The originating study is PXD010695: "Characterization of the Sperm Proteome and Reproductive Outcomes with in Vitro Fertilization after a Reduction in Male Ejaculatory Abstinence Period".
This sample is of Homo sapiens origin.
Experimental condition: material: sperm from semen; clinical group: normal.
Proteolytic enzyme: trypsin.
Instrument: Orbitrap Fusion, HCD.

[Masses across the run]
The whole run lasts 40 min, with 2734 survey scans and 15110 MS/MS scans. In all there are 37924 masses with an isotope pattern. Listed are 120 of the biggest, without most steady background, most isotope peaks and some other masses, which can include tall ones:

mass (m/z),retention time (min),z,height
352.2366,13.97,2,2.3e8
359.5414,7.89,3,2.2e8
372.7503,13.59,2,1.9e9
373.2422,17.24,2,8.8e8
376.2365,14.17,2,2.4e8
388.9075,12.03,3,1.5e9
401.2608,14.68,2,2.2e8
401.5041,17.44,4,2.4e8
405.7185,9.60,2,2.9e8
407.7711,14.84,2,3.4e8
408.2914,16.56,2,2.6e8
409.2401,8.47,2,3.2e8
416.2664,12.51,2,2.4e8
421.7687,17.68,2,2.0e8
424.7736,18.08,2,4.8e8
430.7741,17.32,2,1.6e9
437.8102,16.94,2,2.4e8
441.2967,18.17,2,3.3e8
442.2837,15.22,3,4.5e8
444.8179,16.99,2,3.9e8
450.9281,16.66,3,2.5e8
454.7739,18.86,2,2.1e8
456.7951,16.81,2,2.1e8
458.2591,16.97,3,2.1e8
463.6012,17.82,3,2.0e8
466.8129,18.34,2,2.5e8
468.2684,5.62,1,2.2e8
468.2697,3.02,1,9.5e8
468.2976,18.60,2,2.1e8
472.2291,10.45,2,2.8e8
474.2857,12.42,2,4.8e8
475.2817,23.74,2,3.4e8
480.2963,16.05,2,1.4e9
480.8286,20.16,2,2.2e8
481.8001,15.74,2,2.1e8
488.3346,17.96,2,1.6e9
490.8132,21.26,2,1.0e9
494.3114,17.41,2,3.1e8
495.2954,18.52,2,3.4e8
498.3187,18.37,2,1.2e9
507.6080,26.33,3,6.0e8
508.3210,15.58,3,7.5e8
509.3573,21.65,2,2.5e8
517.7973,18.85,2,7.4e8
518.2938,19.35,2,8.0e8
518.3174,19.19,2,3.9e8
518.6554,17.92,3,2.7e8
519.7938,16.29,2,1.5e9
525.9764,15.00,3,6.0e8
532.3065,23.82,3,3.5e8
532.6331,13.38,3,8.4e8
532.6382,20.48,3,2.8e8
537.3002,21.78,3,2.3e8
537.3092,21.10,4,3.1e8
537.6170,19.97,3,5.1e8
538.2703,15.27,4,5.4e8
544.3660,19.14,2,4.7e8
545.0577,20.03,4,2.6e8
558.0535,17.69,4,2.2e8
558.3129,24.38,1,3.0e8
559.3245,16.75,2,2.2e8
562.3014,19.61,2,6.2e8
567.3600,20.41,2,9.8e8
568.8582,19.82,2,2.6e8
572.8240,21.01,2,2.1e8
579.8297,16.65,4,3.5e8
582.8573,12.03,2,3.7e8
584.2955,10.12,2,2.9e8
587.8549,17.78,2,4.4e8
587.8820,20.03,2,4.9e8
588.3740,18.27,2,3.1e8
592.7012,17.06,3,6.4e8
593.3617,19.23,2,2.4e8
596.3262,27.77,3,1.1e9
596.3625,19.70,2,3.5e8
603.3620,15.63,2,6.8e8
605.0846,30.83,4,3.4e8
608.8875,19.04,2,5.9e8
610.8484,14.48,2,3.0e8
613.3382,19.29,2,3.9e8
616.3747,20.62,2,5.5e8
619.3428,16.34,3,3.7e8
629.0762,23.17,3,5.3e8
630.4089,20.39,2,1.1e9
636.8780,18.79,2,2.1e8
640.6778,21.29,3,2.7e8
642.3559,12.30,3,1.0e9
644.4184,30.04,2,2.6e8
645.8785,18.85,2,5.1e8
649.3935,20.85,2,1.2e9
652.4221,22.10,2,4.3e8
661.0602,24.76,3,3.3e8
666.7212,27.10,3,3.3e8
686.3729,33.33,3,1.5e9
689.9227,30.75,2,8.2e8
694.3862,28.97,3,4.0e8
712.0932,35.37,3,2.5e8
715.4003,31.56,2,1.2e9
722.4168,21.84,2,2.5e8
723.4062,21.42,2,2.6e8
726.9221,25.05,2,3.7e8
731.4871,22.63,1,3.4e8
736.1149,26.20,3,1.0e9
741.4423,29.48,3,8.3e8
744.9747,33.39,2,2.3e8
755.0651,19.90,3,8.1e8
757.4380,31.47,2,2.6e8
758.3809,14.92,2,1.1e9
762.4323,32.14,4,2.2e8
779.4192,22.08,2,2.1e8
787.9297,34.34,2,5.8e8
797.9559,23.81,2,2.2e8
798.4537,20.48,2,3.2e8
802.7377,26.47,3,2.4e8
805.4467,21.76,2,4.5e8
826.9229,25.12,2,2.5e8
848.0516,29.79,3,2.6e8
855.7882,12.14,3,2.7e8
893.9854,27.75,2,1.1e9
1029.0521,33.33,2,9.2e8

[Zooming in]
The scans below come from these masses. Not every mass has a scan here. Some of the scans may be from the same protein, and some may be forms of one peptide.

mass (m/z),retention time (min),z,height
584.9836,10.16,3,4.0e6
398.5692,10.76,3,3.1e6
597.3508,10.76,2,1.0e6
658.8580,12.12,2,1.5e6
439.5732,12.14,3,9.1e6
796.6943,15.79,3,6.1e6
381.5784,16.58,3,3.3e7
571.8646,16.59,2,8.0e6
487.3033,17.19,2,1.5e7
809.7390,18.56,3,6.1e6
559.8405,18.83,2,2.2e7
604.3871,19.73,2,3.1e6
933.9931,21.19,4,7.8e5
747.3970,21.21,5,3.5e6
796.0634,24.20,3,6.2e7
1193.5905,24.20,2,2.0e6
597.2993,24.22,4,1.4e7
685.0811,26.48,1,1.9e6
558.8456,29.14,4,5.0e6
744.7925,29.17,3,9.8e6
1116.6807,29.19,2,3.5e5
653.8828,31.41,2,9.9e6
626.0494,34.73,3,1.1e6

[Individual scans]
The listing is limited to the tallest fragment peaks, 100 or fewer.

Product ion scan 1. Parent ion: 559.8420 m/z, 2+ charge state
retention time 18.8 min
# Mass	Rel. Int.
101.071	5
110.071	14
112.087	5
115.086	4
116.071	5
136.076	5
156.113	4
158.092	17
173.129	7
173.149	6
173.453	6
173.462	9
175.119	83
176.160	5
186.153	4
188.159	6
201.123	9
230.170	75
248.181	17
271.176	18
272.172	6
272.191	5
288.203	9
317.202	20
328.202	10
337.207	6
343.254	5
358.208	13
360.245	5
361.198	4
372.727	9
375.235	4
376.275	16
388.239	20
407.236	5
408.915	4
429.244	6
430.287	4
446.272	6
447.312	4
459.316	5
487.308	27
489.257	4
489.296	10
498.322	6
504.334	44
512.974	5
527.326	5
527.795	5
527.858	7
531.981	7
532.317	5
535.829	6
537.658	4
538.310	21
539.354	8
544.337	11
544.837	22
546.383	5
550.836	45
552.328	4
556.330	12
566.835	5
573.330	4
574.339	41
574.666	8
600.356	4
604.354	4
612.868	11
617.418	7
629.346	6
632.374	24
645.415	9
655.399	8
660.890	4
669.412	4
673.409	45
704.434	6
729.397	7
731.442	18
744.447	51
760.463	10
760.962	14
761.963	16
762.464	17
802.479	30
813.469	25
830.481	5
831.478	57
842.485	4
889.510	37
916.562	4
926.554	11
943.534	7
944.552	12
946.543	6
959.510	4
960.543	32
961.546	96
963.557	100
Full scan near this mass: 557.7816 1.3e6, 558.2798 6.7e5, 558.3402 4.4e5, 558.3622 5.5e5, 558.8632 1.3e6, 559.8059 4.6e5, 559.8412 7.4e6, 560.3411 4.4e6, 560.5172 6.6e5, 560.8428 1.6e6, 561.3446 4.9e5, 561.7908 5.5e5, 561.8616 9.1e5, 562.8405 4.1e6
Rank 1: [TMT6plex]-SAVSVASLR
Confidence in the match: 99%
Peaks accounted for: 112.087 = R-NH3 immonium; 158.092 = y1-NH3; 173.129 = internal-SL-CO; 175.119 = y1; 201.123 = internal-SL; 230.170 = intact tag; 271.176 = y2-NH3; 288.203 = y2; 317.202 = b1; 358.208 = y3-NH3; 360.245 = a2; 375.235 = y3; 388.239 = b2; 429.244 = y4-NH3; 446.272 = y4; 459.316 = a3; 487.308 = b3; 527.326 = y5-H2O; 550.836 = precursor-H2O++; 556.330 = b4-H2O; 574.339 = b4; 632.374 = y6; 645.415 = a5; 655.399 = b5-H2O; 673.409 = b5; 731.442 = y7; 744.447 = b6; 802.479 = y8; 813.469 = b7-H2O; 831.478 = b7; 926.554 = b8-H2O
Likely interfering peptide: [TMT6plex]-IQEELTR [z=2] - 600.356 = b3; 729.397 = b4; 842.485 = b5; 943.534 = b6

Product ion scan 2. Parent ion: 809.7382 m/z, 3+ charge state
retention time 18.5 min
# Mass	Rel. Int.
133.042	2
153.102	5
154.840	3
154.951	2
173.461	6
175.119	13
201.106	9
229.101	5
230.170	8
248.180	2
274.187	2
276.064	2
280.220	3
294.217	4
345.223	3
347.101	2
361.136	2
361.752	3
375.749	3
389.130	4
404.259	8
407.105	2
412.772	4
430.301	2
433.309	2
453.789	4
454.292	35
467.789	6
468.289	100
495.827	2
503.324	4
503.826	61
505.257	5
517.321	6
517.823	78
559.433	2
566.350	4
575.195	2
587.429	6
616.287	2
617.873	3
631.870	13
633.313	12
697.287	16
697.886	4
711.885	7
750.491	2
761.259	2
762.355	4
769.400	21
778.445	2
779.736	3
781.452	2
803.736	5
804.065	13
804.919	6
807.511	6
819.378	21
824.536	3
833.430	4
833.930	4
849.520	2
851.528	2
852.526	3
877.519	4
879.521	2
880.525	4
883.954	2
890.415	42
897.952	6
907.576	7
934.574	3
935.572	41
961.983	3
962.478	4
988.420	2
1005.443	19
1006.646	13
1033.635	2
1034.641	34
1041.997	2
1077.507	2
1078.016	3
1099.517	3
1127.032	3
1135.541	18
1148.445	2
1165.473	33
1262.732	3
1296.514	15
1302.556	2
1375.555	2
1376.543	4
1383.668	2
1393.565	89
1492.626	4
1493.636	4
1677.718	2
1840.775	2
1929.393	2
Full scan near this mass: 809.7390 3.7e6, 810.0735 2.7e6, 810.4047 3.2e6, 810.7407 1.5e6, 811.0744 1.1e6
Rank 1: [TMT6plex]-K[TMT6plex]YGQVPMC[Carbamidomethyl]DAGEQC[Carbamidomethyl]AVR
Confidence in the match: 99%
Peaks accounted for: 133.042 = C(cam) immonium; 175.119 = y1; 201.106 = internal-PM-CO; 229.101 = internal-PM; 230.170 = intact tag; 274.187 = y2; 276.064 = internal-C[Carbamidomethyl]D; 294.217 = b1++; 345.223 = y3; 347.101 = internal-C[Carbamidomethyl]DA; 375.749 = b2++; 389.130 = internal-PMC[Carbamidomethyl]; 404.259 = b3++; 407.105 = internal-MC[Carbamidomethyl]D; 468.289 = b4++; 505.257 = y4; 517.823 = b5++; 559.433 = a1; 566.350 = b6++; 575.195 = internal-PMC[Carbamidomethyl]DA; 587.429 = b1; 616.287 = y5-NH3; 631.870 = b7++; 633.313 = y5; 697.287 = y12++; 711.885 = b8++; 750.491 = b2; 762.355 = y6; 769.400 = b9++; 803.736 = precursor-H2O+++; 804.065 = precursor-NH3+++; 804.919 = b10++; 807.511 = b3; 819.378 = y7; 833.430 = b11++; 833.930 = b11++ M+1; 890.415 = y8; 897.952 = b12++; 907.576 = a4; 935.572 = b4; 961.983 = b13++; 962.478 = b13++ M+1; 988.420 = y9-NH3; 1005.443 = y9; 1006.646 = a5; 1034.641 = b5; 1041.997 = b14++; 1077.507 = b15++; 1078.016 = b15++ M+1; 1148.445 = y10-NH3; 1165.473 = y10; 1262.732 = b7; 1296.514 = y11; 1375.555 = y12-H2O; 1376.543 = y12-NH3; 1393.565 = y12; 1492.626 = y13; 1493.636 = y13 M+1; 1677.718 = y15; 1840.775 = y16

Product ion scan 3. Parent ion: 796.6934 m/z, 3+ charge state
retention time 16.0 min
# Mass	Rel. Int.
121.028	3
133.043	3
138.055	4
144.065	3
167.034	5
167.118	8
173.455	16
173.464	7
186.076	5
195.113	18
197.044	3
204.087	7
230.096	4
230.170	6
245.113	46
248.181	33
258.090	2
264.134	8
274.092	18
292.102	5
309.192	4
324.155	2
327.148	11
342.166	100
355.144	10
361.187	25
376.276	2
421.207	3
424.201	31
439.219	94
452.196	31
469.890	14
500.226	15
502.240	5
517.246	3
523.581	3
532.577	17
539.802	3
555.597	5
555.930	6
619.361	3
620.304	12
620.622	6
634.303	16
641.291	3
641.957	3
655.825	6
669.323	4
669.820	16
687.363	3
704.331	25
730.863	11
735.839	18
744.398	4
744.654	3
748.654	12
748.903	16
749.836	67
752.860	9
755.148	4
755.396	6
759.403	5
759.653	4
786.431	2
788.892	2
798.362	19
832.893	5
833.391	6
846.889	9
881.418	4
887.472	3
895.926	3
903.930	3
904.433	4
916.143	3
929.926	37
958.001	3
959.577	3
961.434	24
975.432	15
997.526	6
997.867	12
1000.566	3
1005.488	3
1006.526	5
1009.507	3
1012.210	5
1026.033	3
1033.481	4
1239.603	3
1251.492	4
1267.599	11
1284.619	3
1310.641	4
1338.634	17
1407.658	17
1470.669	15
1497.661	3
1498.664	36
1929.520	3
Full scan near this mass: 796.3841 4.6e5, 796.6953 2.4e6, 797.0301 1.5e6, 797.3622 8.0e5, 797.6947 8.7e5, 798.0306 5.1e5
Rank 1: no reliable match

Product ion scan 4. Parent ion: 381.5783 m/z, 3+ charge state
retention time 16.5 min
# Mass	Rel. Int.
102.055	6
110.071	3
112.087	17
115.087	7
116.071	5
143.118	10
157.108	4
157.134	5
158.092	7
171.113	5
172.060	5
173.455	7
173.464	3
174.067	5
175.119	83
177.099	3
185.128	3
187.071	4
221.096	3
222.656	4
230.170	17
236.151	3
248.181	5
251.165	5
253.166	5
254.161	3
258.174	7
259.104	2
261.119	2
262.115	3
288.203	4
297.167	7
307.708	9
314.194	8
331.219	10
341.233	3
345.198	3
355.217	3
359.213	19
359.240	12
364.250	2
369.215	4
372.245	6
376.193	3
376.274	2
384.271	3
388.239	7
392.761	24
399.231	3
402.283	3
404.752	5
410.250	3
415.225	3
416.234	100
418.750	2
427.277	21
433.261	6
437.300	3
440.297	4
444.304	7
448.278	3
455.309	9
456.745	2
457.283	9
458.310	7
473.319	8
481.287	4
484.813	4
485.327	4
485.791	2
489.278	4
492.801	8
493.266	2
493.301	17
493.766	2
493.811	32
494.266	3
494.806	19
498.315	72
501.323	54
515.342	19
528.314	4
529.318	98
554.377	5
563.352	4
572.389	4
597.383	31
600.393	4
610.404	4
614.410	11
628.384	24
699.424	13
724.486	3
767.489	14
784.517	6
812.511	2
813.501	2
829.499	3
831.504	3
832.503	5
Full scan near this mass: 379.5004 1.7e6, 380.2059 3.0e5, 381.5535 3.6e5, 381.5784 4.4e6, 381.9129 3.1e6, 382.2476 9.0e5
Rank 1: [TMT6plex]-EGIVALRR
Confidence in the match: 99%
Peaks accounted for: 102.055 = E immonium; 112.087 = R-NH3 immonium; 143.118 = internal-GI-CO; 157.108 = y1-H2O; 157.134 = internal-AL-CO; 158.092 = y1-NH3; 171.113 = internal-GI; 175.119 = y1; 185.128 = internal-AL; 222.656 = y3++; 230.170 = intact tag; 258.174 = y4++; 307.708 = y5++; 314.194 = y2-NH3; 331.219 = y2; 359.213 = b1; 364.250 = y6++; 388.239 = a2; 392.761 = y7++; 416.234 = b2; 427.277 = y3-NH3; 440.297 = internal-VALR; 444.304 = y3; 484.813 = b7++; 498.315 = y4-NH3; 501.323 = a3; 515.342 = y4; 529.318 = b3; 597.383 = y5-NH3; 600.393 = a4; 614.410 = y5; 628.384 = b4; 699.424 = b5; 767.489 = y7-NH3; 784.517 = y7; 812.511 = b6

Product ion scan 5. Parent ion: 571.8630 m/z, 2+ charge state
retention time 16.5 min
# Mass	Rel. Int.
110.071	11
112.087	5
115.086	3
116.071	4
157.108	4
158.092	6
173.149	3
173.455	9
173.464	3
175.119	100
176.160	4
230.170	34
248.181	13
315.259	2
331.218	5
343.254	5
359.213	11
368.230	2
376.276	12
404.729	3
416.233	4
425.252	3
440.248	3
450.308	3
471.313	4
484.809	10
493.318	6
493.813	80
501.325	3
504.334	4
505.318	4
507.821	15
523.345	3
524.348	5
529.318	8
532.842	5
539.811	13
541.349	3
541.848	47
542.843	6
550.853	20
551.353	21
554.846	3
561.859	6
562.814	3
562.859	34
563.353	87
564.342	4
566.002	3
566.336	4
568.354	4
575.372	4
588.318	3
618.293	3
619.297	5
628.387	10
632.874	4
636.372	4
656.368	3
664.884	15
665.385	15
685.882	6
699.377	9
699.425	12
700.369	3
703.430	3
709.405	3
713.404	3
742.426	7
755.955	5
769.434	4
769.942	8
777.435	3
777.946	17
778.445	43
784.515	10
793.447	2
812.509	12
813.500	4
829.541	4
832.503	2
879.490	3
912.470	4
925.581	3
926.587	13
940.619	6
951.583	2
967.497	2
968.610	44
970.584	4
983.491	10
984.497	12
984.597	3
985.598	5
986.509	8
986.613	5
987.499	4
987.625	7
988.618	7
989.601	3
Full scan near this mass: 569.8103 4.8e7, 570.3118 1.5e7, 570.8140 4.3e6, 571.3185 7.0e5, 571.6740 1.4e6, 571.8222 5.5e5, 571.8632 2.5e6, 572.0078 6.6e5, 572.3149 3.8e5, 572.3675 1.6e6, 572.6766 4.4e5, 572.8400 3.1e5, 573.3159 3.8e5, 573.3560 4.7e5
Same neutral mass as scan 4, in a different charge state and at about the same time. Shared peaks include scan 4's b3, b4, b5, b6, b7++, y1, y2 and y7.
Rank 1: [TMT6plex]-EGIVALRR
Confidence in the match: 99%
Peaks accounted for: 112.087 = R-NH3 immonium; 157.108 = y1-H2O; 158.092 = y1-NH3; 175.119 = y1; 230.170 = intact tag; 331.218 = y2; 359.213 = b1; 416.233 = b2; 484.809 = b7++; 501.325 = a3; 529.318 = b3; 562.859 = precursor-H2O++; 563.353 = precursor-NH3++; 628.387 = b4; 699.425 = b5; 784.515 = y7; 812.509 = b6; 940.619 = a7; 951.583 = b7-NH3; 968.610 = b7

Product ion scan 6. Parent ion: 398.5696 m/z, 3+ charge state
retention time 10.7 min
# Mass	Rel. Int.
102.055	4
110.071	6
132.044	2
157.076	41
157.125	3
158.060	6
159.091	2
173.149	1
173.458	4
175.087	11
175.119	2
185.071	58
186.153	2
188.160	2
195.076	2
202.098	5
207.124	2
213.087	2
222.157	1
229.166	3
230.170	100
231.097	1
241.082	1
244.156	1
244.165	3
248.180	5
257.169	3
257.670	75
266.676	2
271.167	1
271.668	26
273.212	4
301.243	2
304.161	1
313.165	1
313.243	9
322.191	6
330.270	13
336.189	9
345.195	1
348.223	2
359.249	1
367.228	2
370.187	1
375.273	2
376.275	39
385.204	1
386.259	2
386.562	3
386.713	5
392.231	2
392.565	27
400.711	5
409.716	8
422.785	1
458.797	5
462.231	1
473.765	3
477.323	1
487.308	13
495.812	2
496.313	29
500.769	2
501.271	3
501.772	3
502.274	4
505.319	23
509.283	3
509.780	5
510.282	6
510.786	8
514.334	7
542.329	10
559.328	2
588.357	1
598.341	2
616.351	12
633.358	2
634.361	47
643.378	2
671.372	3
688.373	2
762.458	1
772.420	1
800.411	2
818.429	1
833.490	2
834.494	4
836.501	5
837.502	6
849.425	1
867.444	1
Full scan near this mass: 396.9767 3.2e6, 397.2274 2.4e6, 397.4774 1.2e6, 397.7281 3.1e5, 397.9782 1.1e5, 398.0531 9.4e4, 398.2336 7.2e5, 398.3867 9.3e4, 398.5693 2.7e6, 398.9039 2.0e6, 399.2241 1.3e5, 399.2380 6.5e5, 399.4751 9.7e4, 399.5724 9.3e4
Rank 1: [TMT6plex]-VGTMAEK[TMT6plex]
Confidence in the match: 90%
Peaks accounted for: 102.055 = E immonium; 230.170 = intact tag; 244.156 = y2-H2O++; 301.243 = a1; 345.195 = y4-H2O++; 359.249 = y1-NH3; 376.275 = y1; 386.259 = b2; 392.565 = precursor-H2O+++; 487.308 = b3; 505.319 = y2; 559.328 = y3-NH3; 671.372 = b5-H2O; 800.411 = b6-H2O; 818.429 = b6

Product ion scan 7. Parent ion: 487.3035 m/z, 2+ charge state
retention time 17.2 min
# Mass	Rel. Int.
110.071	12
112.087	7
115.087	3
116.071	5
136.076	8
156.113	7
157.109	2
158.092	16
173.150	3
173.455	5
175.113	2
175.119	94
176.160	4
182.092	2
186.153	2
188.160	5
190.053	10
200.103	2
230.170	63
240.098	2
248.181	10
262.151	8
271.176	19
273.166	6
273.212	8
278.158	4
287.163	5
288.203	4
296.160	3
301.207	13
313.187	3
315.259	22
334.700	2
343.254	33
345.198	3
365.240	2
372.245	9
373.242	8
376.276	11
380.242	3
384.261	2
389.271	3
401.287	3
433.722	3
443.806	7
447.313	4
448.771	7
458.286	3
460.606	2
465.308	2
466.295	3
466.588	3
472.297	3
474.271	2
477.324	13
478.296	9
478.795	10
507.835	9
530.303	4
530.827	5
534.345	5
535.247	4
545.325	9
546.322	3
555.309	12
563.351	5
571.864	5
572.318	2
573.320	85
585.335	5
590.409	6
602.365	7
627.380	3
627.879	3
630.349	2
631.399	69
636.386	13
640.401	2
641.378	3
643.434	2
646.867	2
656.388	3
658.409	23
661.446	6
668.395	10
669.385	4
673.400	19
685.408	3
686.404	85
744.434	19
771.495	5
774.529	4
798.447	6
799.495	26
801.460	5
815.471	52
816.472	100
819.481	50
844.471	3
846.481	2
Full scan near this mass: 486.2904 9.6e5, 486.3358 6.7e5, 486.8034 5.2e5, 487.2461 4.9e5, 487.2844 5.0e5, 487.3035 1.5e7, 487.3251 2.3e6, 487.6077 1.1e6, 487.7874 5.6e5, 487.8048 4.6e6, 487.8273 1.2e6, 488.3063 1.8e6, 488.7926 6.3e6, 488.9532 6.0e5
Rank 1: [TMT6plex]-AANSLLR
Confidence in the match: 90%
Peaks accounted for: 112.087 = R-NH3 immonium; 157.109 = y1-H2O; 158.092 = y1-NH3; 175.119 = y1; 230.170 = intact tag; 271.176 = y2-NH3; 273.212 = a1; 288.203 = y2; 301.207 = b1; 372.245 = b2; 384.261 = y3-NH3; 401.287 = y3; 478.296 = precursor-H2O++; 478.795 = precursor-NH3++; 545.325 = a4; 555.309 = b4-H2O; 573.320 = b4; 585.335 = y5-NH3; 602.365 = y5; 658.409 = a5; 668.395 = b5-H2O; 673.400 = y6; 686.404 = b5; 771.495 = a6; 799.495 = b6

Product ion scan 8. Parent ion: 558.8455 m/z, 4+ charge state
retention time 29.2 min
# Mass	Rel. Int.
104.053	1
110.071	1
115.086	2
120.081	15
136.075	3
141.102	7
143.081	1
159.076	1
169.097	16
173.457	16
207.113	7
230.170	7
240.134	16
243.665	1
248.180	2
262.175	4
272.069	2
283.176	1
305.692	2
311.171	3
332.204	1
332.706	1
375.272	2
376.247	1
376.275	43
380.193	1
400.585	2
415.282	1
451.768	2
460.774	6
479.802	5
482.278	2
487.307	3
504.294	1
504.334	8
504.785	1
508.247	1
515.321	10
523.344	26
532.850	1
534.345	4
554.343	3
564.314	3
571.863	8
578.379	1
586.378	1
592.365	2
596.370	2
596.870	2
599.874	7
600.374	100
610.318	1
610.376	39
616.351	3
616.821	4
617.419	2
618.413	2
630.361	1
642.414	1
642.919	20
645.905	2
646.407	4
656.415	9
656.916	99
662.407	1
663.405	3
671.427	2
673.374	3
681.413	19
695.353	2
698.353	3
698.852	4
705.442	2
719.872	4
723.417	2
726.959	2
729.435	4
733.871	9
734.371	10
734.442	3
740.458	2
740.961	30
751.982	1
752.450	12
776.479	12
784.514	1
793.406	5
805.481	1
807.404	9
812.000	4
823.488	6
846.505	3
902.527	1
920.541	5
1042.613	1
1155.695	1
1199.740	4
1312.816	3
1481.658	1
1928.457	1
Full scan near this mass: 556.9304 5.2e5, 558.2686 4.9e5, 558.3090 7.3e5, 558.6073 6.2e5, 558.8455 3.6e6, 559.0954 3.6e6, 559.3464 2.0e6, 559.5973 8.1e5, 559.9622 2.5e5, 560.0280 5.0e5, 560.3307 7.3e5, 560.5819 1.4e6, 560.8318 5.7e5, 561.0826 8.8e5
Rank 1: [TMT6plex]-ELK[TMT6plex]EALGIPAAASFK[TMT6plex]
Confidence in the match: 99%
Peaks accounted for: 115.086 = internal-AA-CO; 120.081 = F immonium; 141.102 = internal-PA-CO; 143.081 = internal-AA; 159.076 = internal-AS; 169.097 = internal-PA; 230.170 = intact tag; 240.134 = internal-PAA; 262.175 = y2++; 305.692 = y3++; 311.171 = internal-PAAA; 332.204 = y4-H2O++; 376.275 = y1; 415.282 = b3++; 451.768 = y7-H2O++; 460.774 = y7++; 479.802 = b4++; 487.307 = internal-K[TMT6plex]E; 515.321 = b5++; 523.344 = y2; 554.343 = precursor-H2O++++; 571.863 = b6++; 592.365 = y3-H2O; 600.374 = b7++; 610.376 = y3; 656.916 = b8++; 663.405 = y4-H2O; 671.427 = internal-LK[TMT6plex]EA; 681.413 = y4; 705.442 = b9++; 734.442 = y5-H2O; 740.961 = b10++; 752.450 = y5; 776.479 = b11++; 805.481 = y6-H2O; 812.000 = b12++; 823.488 = y6; 846.505 = b13-H2O++; 902.527 = y7-H2O; 920.541 = y7; 1199.740 = b7; 1312.816 = b8

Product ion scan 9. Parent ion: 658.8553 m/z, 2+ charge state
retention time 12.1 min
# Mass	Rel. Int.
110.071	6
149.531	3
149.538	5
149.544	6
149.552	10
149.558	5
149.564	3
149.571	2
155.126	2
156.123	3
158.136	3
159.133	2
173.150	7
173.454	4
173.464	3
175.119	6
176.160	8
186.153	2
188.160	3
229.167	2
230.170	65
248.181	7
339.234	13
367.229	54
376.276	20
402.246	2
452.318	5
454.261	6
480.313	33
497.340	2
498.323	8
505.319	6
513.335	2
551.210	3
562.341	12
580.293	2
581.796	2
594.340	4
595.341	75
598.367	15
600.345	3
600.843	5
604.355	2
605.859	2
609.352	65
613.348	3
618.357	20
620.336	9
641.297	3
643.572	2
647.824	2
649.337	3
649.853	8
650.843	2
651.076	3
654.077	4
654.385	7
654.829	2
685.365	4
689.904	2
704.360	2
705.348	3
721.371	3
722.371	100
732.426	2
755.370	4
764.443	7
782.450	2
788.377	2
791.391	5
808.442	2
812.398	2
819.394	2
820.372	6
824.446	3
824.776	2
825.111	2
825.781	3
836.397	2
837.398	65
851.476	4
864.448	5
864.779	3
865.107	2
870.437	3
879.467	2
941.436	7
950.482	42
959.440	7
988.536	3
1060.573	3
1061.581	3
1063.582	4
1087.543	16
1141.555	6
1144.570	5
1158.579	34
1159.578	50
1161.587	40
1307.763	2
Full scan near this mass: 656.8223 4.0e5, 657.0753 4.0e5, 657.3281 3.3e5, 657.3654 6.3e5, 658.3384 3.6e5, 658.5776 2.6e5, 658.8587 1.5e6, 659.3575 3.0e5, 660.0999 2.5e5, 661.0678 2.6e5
Rank 1: [TMT6plex]-HLDDAC[Carbamidomethyl]K[TMT6plex]
Confidence in the match: 70%
Could also be: other (30%)
Peaks accounted for: 110.071 = H immonium; 230.170 = intact tag; 339.234 = a1; 367.229 = b1; 376.276 = y1; 452.318 = a2; 480.313 = b2; 595.341 = b3; 649.853 = precursor-H2O++; 704.360 = y4-H2O; 705.348 = y4-NH3; 722.371 = y4; 819.394 = y5-H2O; 820.372 = y5-NH3; 837.398 = y5; 941.436 = b6; 950.482 = y6

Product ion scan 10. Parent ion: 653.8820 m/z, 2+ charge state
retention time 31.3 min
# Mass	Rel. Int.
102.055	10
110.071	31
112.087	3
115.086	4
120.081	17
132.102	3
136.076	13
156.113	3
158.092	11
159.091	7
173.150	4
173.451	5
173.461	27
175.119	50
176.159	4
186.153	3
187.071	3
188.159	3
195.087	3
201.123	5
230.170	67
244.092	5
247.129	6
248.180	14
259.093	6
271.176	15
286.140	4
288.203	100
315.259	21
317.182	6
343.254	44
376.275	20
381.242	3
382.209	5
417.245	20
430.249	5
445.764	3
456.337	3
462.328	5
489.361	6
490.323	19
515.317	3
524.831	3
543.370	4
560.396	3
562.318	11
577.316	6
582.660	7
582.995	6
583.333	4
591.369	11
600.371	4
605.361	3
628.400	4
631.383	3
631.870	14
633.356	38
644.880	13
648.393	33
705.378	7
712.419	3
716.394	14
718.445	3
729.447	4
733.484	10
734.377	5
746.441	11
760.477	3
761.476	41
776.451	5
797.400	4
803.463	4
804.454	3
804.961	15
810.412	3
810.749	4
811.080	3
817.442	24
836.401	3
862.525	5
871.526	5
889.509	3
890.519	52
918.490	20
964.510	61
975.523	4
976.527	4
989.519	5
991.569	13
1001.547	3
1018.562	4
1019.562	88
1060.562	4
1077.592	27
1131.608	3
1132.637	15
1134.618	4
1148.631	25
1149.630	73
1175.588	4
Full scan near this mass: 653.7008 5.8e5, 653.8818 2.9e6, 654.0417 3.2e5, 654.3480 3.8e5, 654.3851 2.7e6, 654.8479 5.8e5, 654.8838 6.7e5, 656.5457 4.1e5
Rank 1: [TMT6plex]-LFTGIEELR
Confidence in the match: 99%
Peaks accounted for: 102.055 = E immonium; 112.087 = R-NH3 immonium; 120.081 = F immonium; 158.092 = y1-NH3; 175.119 = y1; 230.170 = intact tag; 259.093 = internal-EE; 271.176 = y2-NH3; 288.203 = y2; 315.259 = a1; 343.254 = b1; 417.245 = y3; 462.328 = a2; 490.323 = b2; 591.369 = b3; 644.880 = precursor-H2O++; 648.393 = b4; 716.394 = y6; 733.484 = a5; 761.476 = b5; 817.442 = y7; 862.525 = a6; 890.519 = b6; 964.510 = y8; 991.569 = a7; 1001.547 = b7-H2O; 1019.562 = b7; 1132.637 = b8

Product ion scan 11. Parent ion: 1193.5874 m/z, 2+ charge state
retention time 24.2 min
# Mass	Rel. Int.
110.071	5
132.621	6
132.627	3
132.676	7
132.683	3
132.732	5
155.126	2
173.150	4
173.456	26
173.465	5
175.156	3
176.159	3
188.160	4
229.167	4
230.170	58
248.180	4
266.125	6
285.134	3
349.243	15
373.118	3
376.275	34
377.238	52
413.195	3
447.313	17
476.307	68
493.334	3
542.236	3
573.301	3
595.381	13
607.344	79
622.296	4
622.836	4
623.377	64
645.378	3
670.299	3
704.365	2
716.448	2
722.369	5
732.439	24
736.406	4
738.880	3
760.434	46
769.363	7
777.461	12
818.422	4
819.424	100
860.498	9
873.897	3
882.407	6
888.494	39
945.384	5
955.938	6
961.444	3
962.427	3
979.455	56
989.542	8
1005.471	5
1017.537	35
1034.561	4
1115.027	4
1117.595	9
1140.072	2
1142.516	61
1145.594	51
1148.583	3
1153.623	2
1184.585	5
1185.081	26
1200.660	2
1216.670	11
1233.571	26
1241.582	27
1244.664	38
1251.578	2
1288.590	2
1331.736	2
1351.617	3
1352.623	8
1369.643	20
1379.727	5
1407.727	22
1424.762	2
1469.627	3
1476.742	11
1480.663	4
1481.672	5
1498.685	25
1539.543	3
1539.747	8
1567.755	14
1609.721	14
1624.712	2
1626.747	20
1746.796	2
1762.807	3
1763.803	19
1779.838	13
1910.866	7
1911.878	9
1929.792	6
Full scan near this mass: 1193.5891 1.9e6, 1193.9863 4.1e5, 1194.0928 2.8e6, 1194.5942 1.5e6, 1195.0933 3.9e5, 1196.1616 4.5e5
Rank 1: [TMT6plex]-FVFHQEQVYC[Carbamidomethyl]PDC[Carbamidomethyl]AK[TMT6plex]
Confidence in the match: 99%
Peaks accounted for: 110.071 = H immonium; 230.170 = intact tag; 266.125 = internal-HQ; 285.134 = internal-FH; 349.243 = a1; 373.118 = internal-C[Carbamidomethyl]PD; 376.275 = y1; 377.238 = b1; 413.195 = internal-FHQ; 447.313 = y2; 476.307 = b2; 542.236 = internal-FHQE; 573.301 = b7++; 595.381 = a3; 607.344 = y3; 622.836 = b8++; 623.377 = b3; 704.365 = b9++; 722.369 = y4; 732.439 = a4; 760.434 = b4; 819.424 = y5; 860.498 = a5; 873.897 = y12-NH3++; 882.407 = y12++; 888.494 = b5; 955.938 = y13++; 961.444 = y6-H2O; 962.427 = y6-NH3; 979.455 = y6; 989.542 = a6; 1005.471 = y14++; 1017.537 = b6; 1117.595 = a7; 1142.516 = y7; 1145.594 = b7; 1184.585 = precursor-H2O++; 1185.081 = precursor-NH3++; 1216.670 = a8; 1241.582 = y8; 1244.664 = b8; 1352.623 = y9-NH3; 1369.643 = y9; 1379.727 = a9; 1407.727 = b9; 1480.663 = y10-H2O; 1481.672 = y10-NH3; 1498.685 = y10; 1567.755 = b10; 1609.721 = y11-NH3; 1626.747 = y11; 1762.807 = b12-NH3; 1763.803 = y12; 1779.838 = b12; 1910.866 = y13; 1911.878 = y13 M+1

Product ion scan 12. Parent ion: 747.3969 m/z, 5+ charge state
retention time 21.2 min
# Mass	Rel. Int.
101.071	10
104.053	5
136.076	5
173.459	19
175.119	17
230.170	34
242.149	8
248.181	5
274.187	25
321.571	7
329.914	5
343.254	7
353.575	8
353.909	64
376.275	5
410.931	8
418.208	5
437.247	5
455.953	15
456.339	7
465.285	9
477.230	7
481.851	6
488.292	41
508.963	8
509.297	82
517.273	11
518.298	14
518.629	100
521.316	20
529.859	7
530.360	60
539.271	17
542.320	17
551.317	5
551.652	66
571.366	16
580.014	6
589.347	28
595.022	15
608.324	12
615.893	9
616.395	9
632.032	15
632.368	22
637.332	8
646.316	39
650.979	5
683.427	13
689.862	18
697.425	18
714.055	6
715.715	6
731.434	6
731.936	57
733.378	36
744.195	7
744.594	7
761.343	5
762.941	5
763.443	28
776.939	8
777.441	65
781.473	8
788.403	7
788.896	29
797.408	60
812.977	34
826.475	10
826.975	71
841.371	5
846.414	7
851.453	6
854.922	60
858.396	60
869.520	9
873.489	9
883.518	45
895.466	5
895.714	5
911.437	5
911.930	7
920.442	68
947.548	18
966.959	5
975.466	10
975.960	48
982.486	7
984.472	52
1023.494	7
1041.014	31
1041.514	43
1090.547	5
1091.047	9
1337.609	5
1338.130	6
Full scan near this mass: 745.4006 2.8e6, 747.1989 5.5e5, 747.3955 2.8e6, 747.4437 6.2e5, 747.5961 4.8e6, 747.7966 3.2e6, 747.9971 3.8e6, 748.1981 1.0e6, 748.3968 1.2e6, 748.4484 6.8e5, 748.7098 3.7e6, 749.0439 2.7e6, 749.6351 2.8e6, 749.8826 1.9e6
Rank 1: [TMT6plex]-K[TMT6plex]K[TMT6plex]N[Deamidated]GNYC[Carbamidomethyl]VLQMDQSYK[TMT6plex]PDENEVR
Confidence in the match: 98%
Peaks accounted for: 101.071 = Q immonium; 104.053 = M immonium; 136.076 = Y immonium; 175.119 = y1; 230.170 = intact tag; 242.149 = internal-LQ; 274.187 = y2; 353.909 = b3+++; 410.931 = b5+++; 465.285 = b6+++; 517.273 = y4; 518.629 = b7+++; 530.360 = b3++; 551.652 = b8+++; 589.347 = b9+++; 608.324 = y8++; 615.893 = b5++; 616.395 = b5++ M+1; 632.032 = b10+++; 632.368 = b10+++ M+1; 646.316 = y5; 689.862 = y9++; 697.425 = b6++; 714.055 = b12+++; 733.378 = y10++; 761.343 = y6; 777.441 = b7++; 788.403 = y11-H2O++; 788.896 = y11-NH3++; 797.408 = y11++; 826.975 = b8++; 841.371 = y7-NH3; 846.414 = y12-NH3++; 854.922 = y12++; 858.396 = y7; 883.518 = b9++; 911.437 = y13-H2O++; 911.930 = y13-NH3++; 920.442 = y13++; 947.548 = b10++; 975.466 = y14-H2O++; 975.960 = y14-NH3++; 984.472 = y14++; 1041.014 = y15++; 1041.514 = y15++ M+1; 1090.547 = y16++; 1091.047 = y16++ M+1

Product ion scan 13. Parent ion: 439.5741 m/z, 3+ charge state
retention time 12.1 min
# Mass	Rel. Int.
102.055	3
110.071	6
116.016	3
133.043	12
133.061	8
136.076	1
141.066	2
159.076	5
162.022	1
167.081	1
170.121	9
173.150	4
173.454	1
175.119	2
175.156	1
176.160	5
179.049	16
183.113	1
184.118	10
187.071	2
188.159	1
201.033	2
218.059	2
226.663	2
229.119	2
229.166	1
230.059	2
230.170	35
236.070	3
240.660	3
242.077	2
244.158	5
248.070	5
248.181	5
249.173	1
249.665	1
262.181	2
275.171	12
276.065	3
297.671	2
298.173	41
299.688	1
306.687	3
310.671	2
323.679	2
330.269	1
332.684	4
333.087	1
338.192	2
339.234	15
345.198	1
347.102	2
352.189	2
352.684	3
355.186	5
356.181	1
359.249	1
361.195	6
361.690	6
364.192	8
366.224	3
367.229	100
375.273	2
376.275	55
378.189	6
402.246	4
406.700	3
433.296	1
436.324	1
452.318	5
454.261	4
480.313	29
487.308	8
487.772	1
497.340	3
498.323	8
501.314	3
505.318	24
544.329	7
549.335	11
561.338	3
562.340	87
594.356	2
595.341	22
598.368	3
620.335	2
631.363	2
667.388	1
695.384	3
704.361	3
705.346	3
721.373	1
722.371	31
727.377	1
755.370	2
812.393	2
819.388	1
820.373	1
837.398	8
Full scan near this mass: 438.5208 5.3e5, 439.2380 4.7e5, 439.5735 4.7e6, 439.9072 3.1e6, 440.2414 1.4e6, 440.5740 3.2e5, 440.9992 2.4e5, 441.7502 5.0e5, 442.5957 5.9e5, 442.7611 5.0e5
Rank 1: [TMT6plex]-HLDDAC[Carbamidomethyl]K[TMT6plex]
Confidence in the match: 70%
Could also be: other (30%)
Peaks accounted for: 110.071 = H immonium; 133.043 = C(cam) immonium; 159.076 = internal-DA-CO; 184.118 = b1++; 187.071 = internal-DA; 229.119 = internal-LD; 230.170 = intact tag; 240.660 = b2++; 298.173 = b3++; 339.234 = a1; 347.102 = internal-DAC[Carbamidomethyl]; 352.684 = y4-H2O++; 359.249 = y1-NH3; 361.690 = y4++; 367.229 = b1; 376.275 = y1; 452.318 = a2; 480.313 = b2; 595.341 = b3; 704.361 = y4-H2O; 705.346 = y4-NH3; 722.371 = y4; 819.388 = y5-H2O; 820.373 = y5-NH3; 837.398 = y5

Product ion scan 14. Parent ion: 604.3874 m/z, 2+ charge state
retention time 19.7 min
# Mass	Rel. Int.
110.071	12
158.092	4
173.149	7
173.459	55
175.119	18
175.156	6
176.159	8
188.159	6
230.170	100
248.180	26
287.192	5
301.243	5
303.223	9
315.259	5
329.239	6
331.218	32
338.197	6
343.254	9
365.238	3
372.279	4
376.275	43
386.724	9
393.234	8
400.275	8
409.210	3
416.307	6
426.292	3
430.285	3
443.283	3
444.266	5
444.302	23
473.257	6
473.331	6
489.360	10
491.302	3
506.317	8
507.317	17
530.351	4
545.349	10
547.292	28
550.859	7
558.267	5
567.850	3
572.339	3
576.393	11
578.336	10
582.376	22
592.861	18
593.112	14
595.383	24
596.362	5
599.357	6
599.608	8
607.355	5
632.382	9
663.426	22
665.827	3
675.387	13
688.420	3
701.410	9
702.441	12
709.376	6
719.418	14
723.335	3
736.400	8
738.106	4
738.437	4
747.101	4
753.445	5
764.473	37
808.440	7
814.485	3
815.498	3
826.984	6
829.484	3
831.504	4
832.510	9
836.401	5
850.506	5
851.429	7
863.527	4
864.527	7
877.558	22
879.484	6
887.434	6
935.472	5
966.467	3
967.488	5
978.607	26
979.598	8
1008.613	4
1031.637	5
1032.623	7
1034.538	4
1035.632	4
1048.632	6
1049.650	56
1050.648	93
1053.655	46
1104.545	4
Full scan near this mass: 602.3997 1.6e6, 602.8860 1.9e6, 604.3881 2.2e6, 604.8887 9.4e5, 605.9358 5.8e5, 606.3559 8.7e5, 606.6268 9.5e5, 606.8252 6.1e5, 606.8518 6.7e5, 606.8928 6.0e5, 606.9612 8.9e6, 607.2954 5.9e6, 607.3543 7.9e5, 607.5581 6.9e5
Rank 1: [TMT6plex]-TITSSLK[TMT6plex]
Confidence in the match: 99%
Peaks accounted for: 230.170 = intact tag; 303.223 = a1; 331.218 = b1; 376.275 = y1; 416.307 = a2; 426.292 = b2-H2O; 444.302 = b2; 489.360 = y2; 545.349 = b3; 576.393 = y3; 595.383 = precursor-H2O++; 632.382 = b4; 663.426 = y4; 701.410 = b5-H2O; 719.418 = b5; 764.473 = y5; 814.485 = b6-H2O; 877.558 = y6

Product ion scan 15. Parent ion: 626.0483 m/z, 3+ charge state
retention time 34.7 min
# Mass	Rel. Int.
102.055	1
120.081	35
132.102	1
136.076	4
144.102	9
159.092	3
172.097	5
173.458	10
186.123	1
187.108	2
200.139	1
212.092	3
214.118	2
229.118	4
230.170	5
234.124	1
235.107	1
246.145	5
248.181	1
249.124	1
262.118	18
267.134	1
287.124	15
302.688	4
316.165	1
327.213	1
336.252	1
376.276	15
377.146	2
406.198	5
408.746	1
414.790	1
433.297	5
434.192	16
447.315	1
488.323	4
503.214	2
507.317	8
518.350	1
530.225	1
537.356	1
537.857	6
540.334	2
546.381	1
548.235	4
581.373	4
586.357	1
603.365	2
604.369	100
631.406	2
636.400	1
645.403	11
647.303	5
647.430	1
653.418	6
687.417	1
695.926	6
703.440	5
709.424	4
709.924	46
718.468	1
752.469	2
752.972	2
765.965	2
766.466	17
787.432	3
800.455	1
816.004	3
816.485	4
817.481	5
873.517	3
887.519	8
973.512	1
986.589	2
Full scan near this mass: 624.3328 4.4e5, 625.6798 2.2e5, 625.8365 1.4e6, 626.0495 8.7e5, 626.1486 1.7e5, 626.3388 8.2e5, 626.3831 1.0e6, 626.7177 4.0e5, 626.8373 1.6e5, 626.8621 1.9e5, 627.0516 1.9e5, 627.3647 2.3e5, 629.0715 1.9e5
Rank 1: [TMT6plex]-LK[TMT6plex]QFVSQELVNL
Confidence in the match: 99%
Peaks accounted for: 102.055 = E immonium; 120.081 = F immonium; 132.102 = y1; 229.118 = y2-NH3; 230.170 = intact tag; 246.145 = y2; 414.790 = b3++; 488.323 = b4++; 537.857 = b5++; 581.373 = b6++; 636.400 = b7-H2O++; 645.403 = b7++; 709.924 = b8++; 766.466 = b9++; 816.004 = b10++

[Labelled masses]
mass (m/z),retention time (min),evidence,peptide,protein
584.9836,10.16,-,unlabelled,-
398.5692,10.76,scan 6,[TMT6plex]-VGTMAEK[TMT6plex],FHL1 (or a close relative)
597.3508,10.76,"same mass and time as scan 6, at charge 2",[TMT6plex]-VGTMAEK[TMT6plex],FHL1 (or a close relative)
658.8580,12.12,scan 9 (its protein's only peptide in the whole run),[TMT6plex]-HLDDAC[Carbamidomethyl]K[TMT6plex] (uncertain),"RALGPS1, if the peptide is right (rests on one peptide)"
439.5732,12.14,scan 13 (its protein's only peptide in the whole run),[TMT6plex]-HLDDAC[Carbamidomethyl]K[TMT6plex] (uncertain),"RALGPS1, if the peptide is right (rests on one peptide)"
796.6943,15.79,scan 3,unlabelled,-
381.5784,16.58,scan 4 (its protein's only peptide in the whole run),[TMT6plex]-EGIVALRR,CCT6A (rests on one peptide)
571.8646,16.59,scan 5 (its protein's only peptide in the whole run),[TMT6plex]-EGIVALRR,CCT6A (rests on one peptide)
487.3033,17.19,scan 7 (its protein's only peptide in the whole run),[TMT6plex]-AANSLLR,GNL1 (rests on one peptide)
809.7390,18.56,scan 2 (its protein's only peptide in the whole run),[TMT6plex]-K[TMT6plex]YGQVPMC[Carbamidomethyl]DAGEQC[Carbamidomethyl]AVR,CARTPT (rests on one peptide)
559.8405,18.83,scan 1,[TMT6plex]-SAVSVASLR,TSKS
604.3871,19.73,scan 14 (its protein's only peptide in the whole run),[TMT6plex]-TITSSLK[TMT6plex],OPHN1 (rests on one peptide)
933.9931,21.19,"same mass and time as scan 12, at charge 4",[TMT6plex]-K[TMT6plex]K[TMT6plex]N[Deamidated]GNYC[Carbamidomethyl]VLQMDQSYK[TMT6plex]PDENEVR,ATIC
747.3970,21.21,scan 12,[TMT6plex]-K[TMT6plex]K[TMT6plex]N[Deamidated]GNYC[Carbamidomethyl]VLQMDQSYK[TMT6plex]PDENEVR,ATIC
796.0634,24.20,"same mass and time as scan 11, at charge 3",[TMT6plex]-FVFHQEQVYC[Carbamidomethyl]PDC[Carbamidomethyl]AK[TMT6plex],FHL1 (or a close relative)
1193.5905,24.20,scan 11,[TMT6plex]-FVFHQEQVYC[Carbamidomethyl]PDC[Carbamidomethyl]AK[TMT6plex],FHL1 (or a close relative)
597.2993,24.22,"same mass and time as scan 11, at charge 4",[TMT6plex]-FVFHQEQVYC[Carbamidomethyl]PDC[Carbamidomethyl]AK[TMT6plex],FHL1 (or a close relative)
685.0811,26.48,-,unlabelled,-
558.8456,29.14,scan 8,[TMT6plex]-ELK[TMT6plex]EALGIPAAASFK[TMT6plex],ATIC
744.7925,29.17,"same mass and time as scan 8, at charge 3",[TMT6plex]-ELK[TMT6plex]EALGIPAAASFK[TMT6plex],ATIC
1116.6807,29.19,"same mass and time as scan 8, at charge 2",[TMT6plex]-ELK[TMT6plex]EALGIPAAASFK[TMT6plex],ATIC
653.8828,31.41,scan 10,[TMT6plex]-LFTGIEELR,TSKS
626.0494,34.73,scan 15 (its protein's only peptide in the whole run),[TMT6plex]-LK[TMT6plex]QFVSQELVNL,ABHD17B (rests on one peptide)

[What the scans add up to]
- Scans 1 and 10: 2 peptides of Testis-specific serine kinase substrate (TSKS, Q9UJT2). These scans cover residues 323-331 and 400-408 of its 592 residues.
- Scans 6 and 11: 2 peptides of Isoform 4 of Four and a half LIM domains protein 1 (FHL1, Q13642-4). These scans cover residues 27-33 and 293-307 of its 309 residues. Each could also come from a close relative.
- Scans 8 and 12: 2 peptides of Bifunctional purine biosynthesis protein ATIC (ATIC, P31939). These scans cover residues 252-266 and 357-379 of its 592 residues.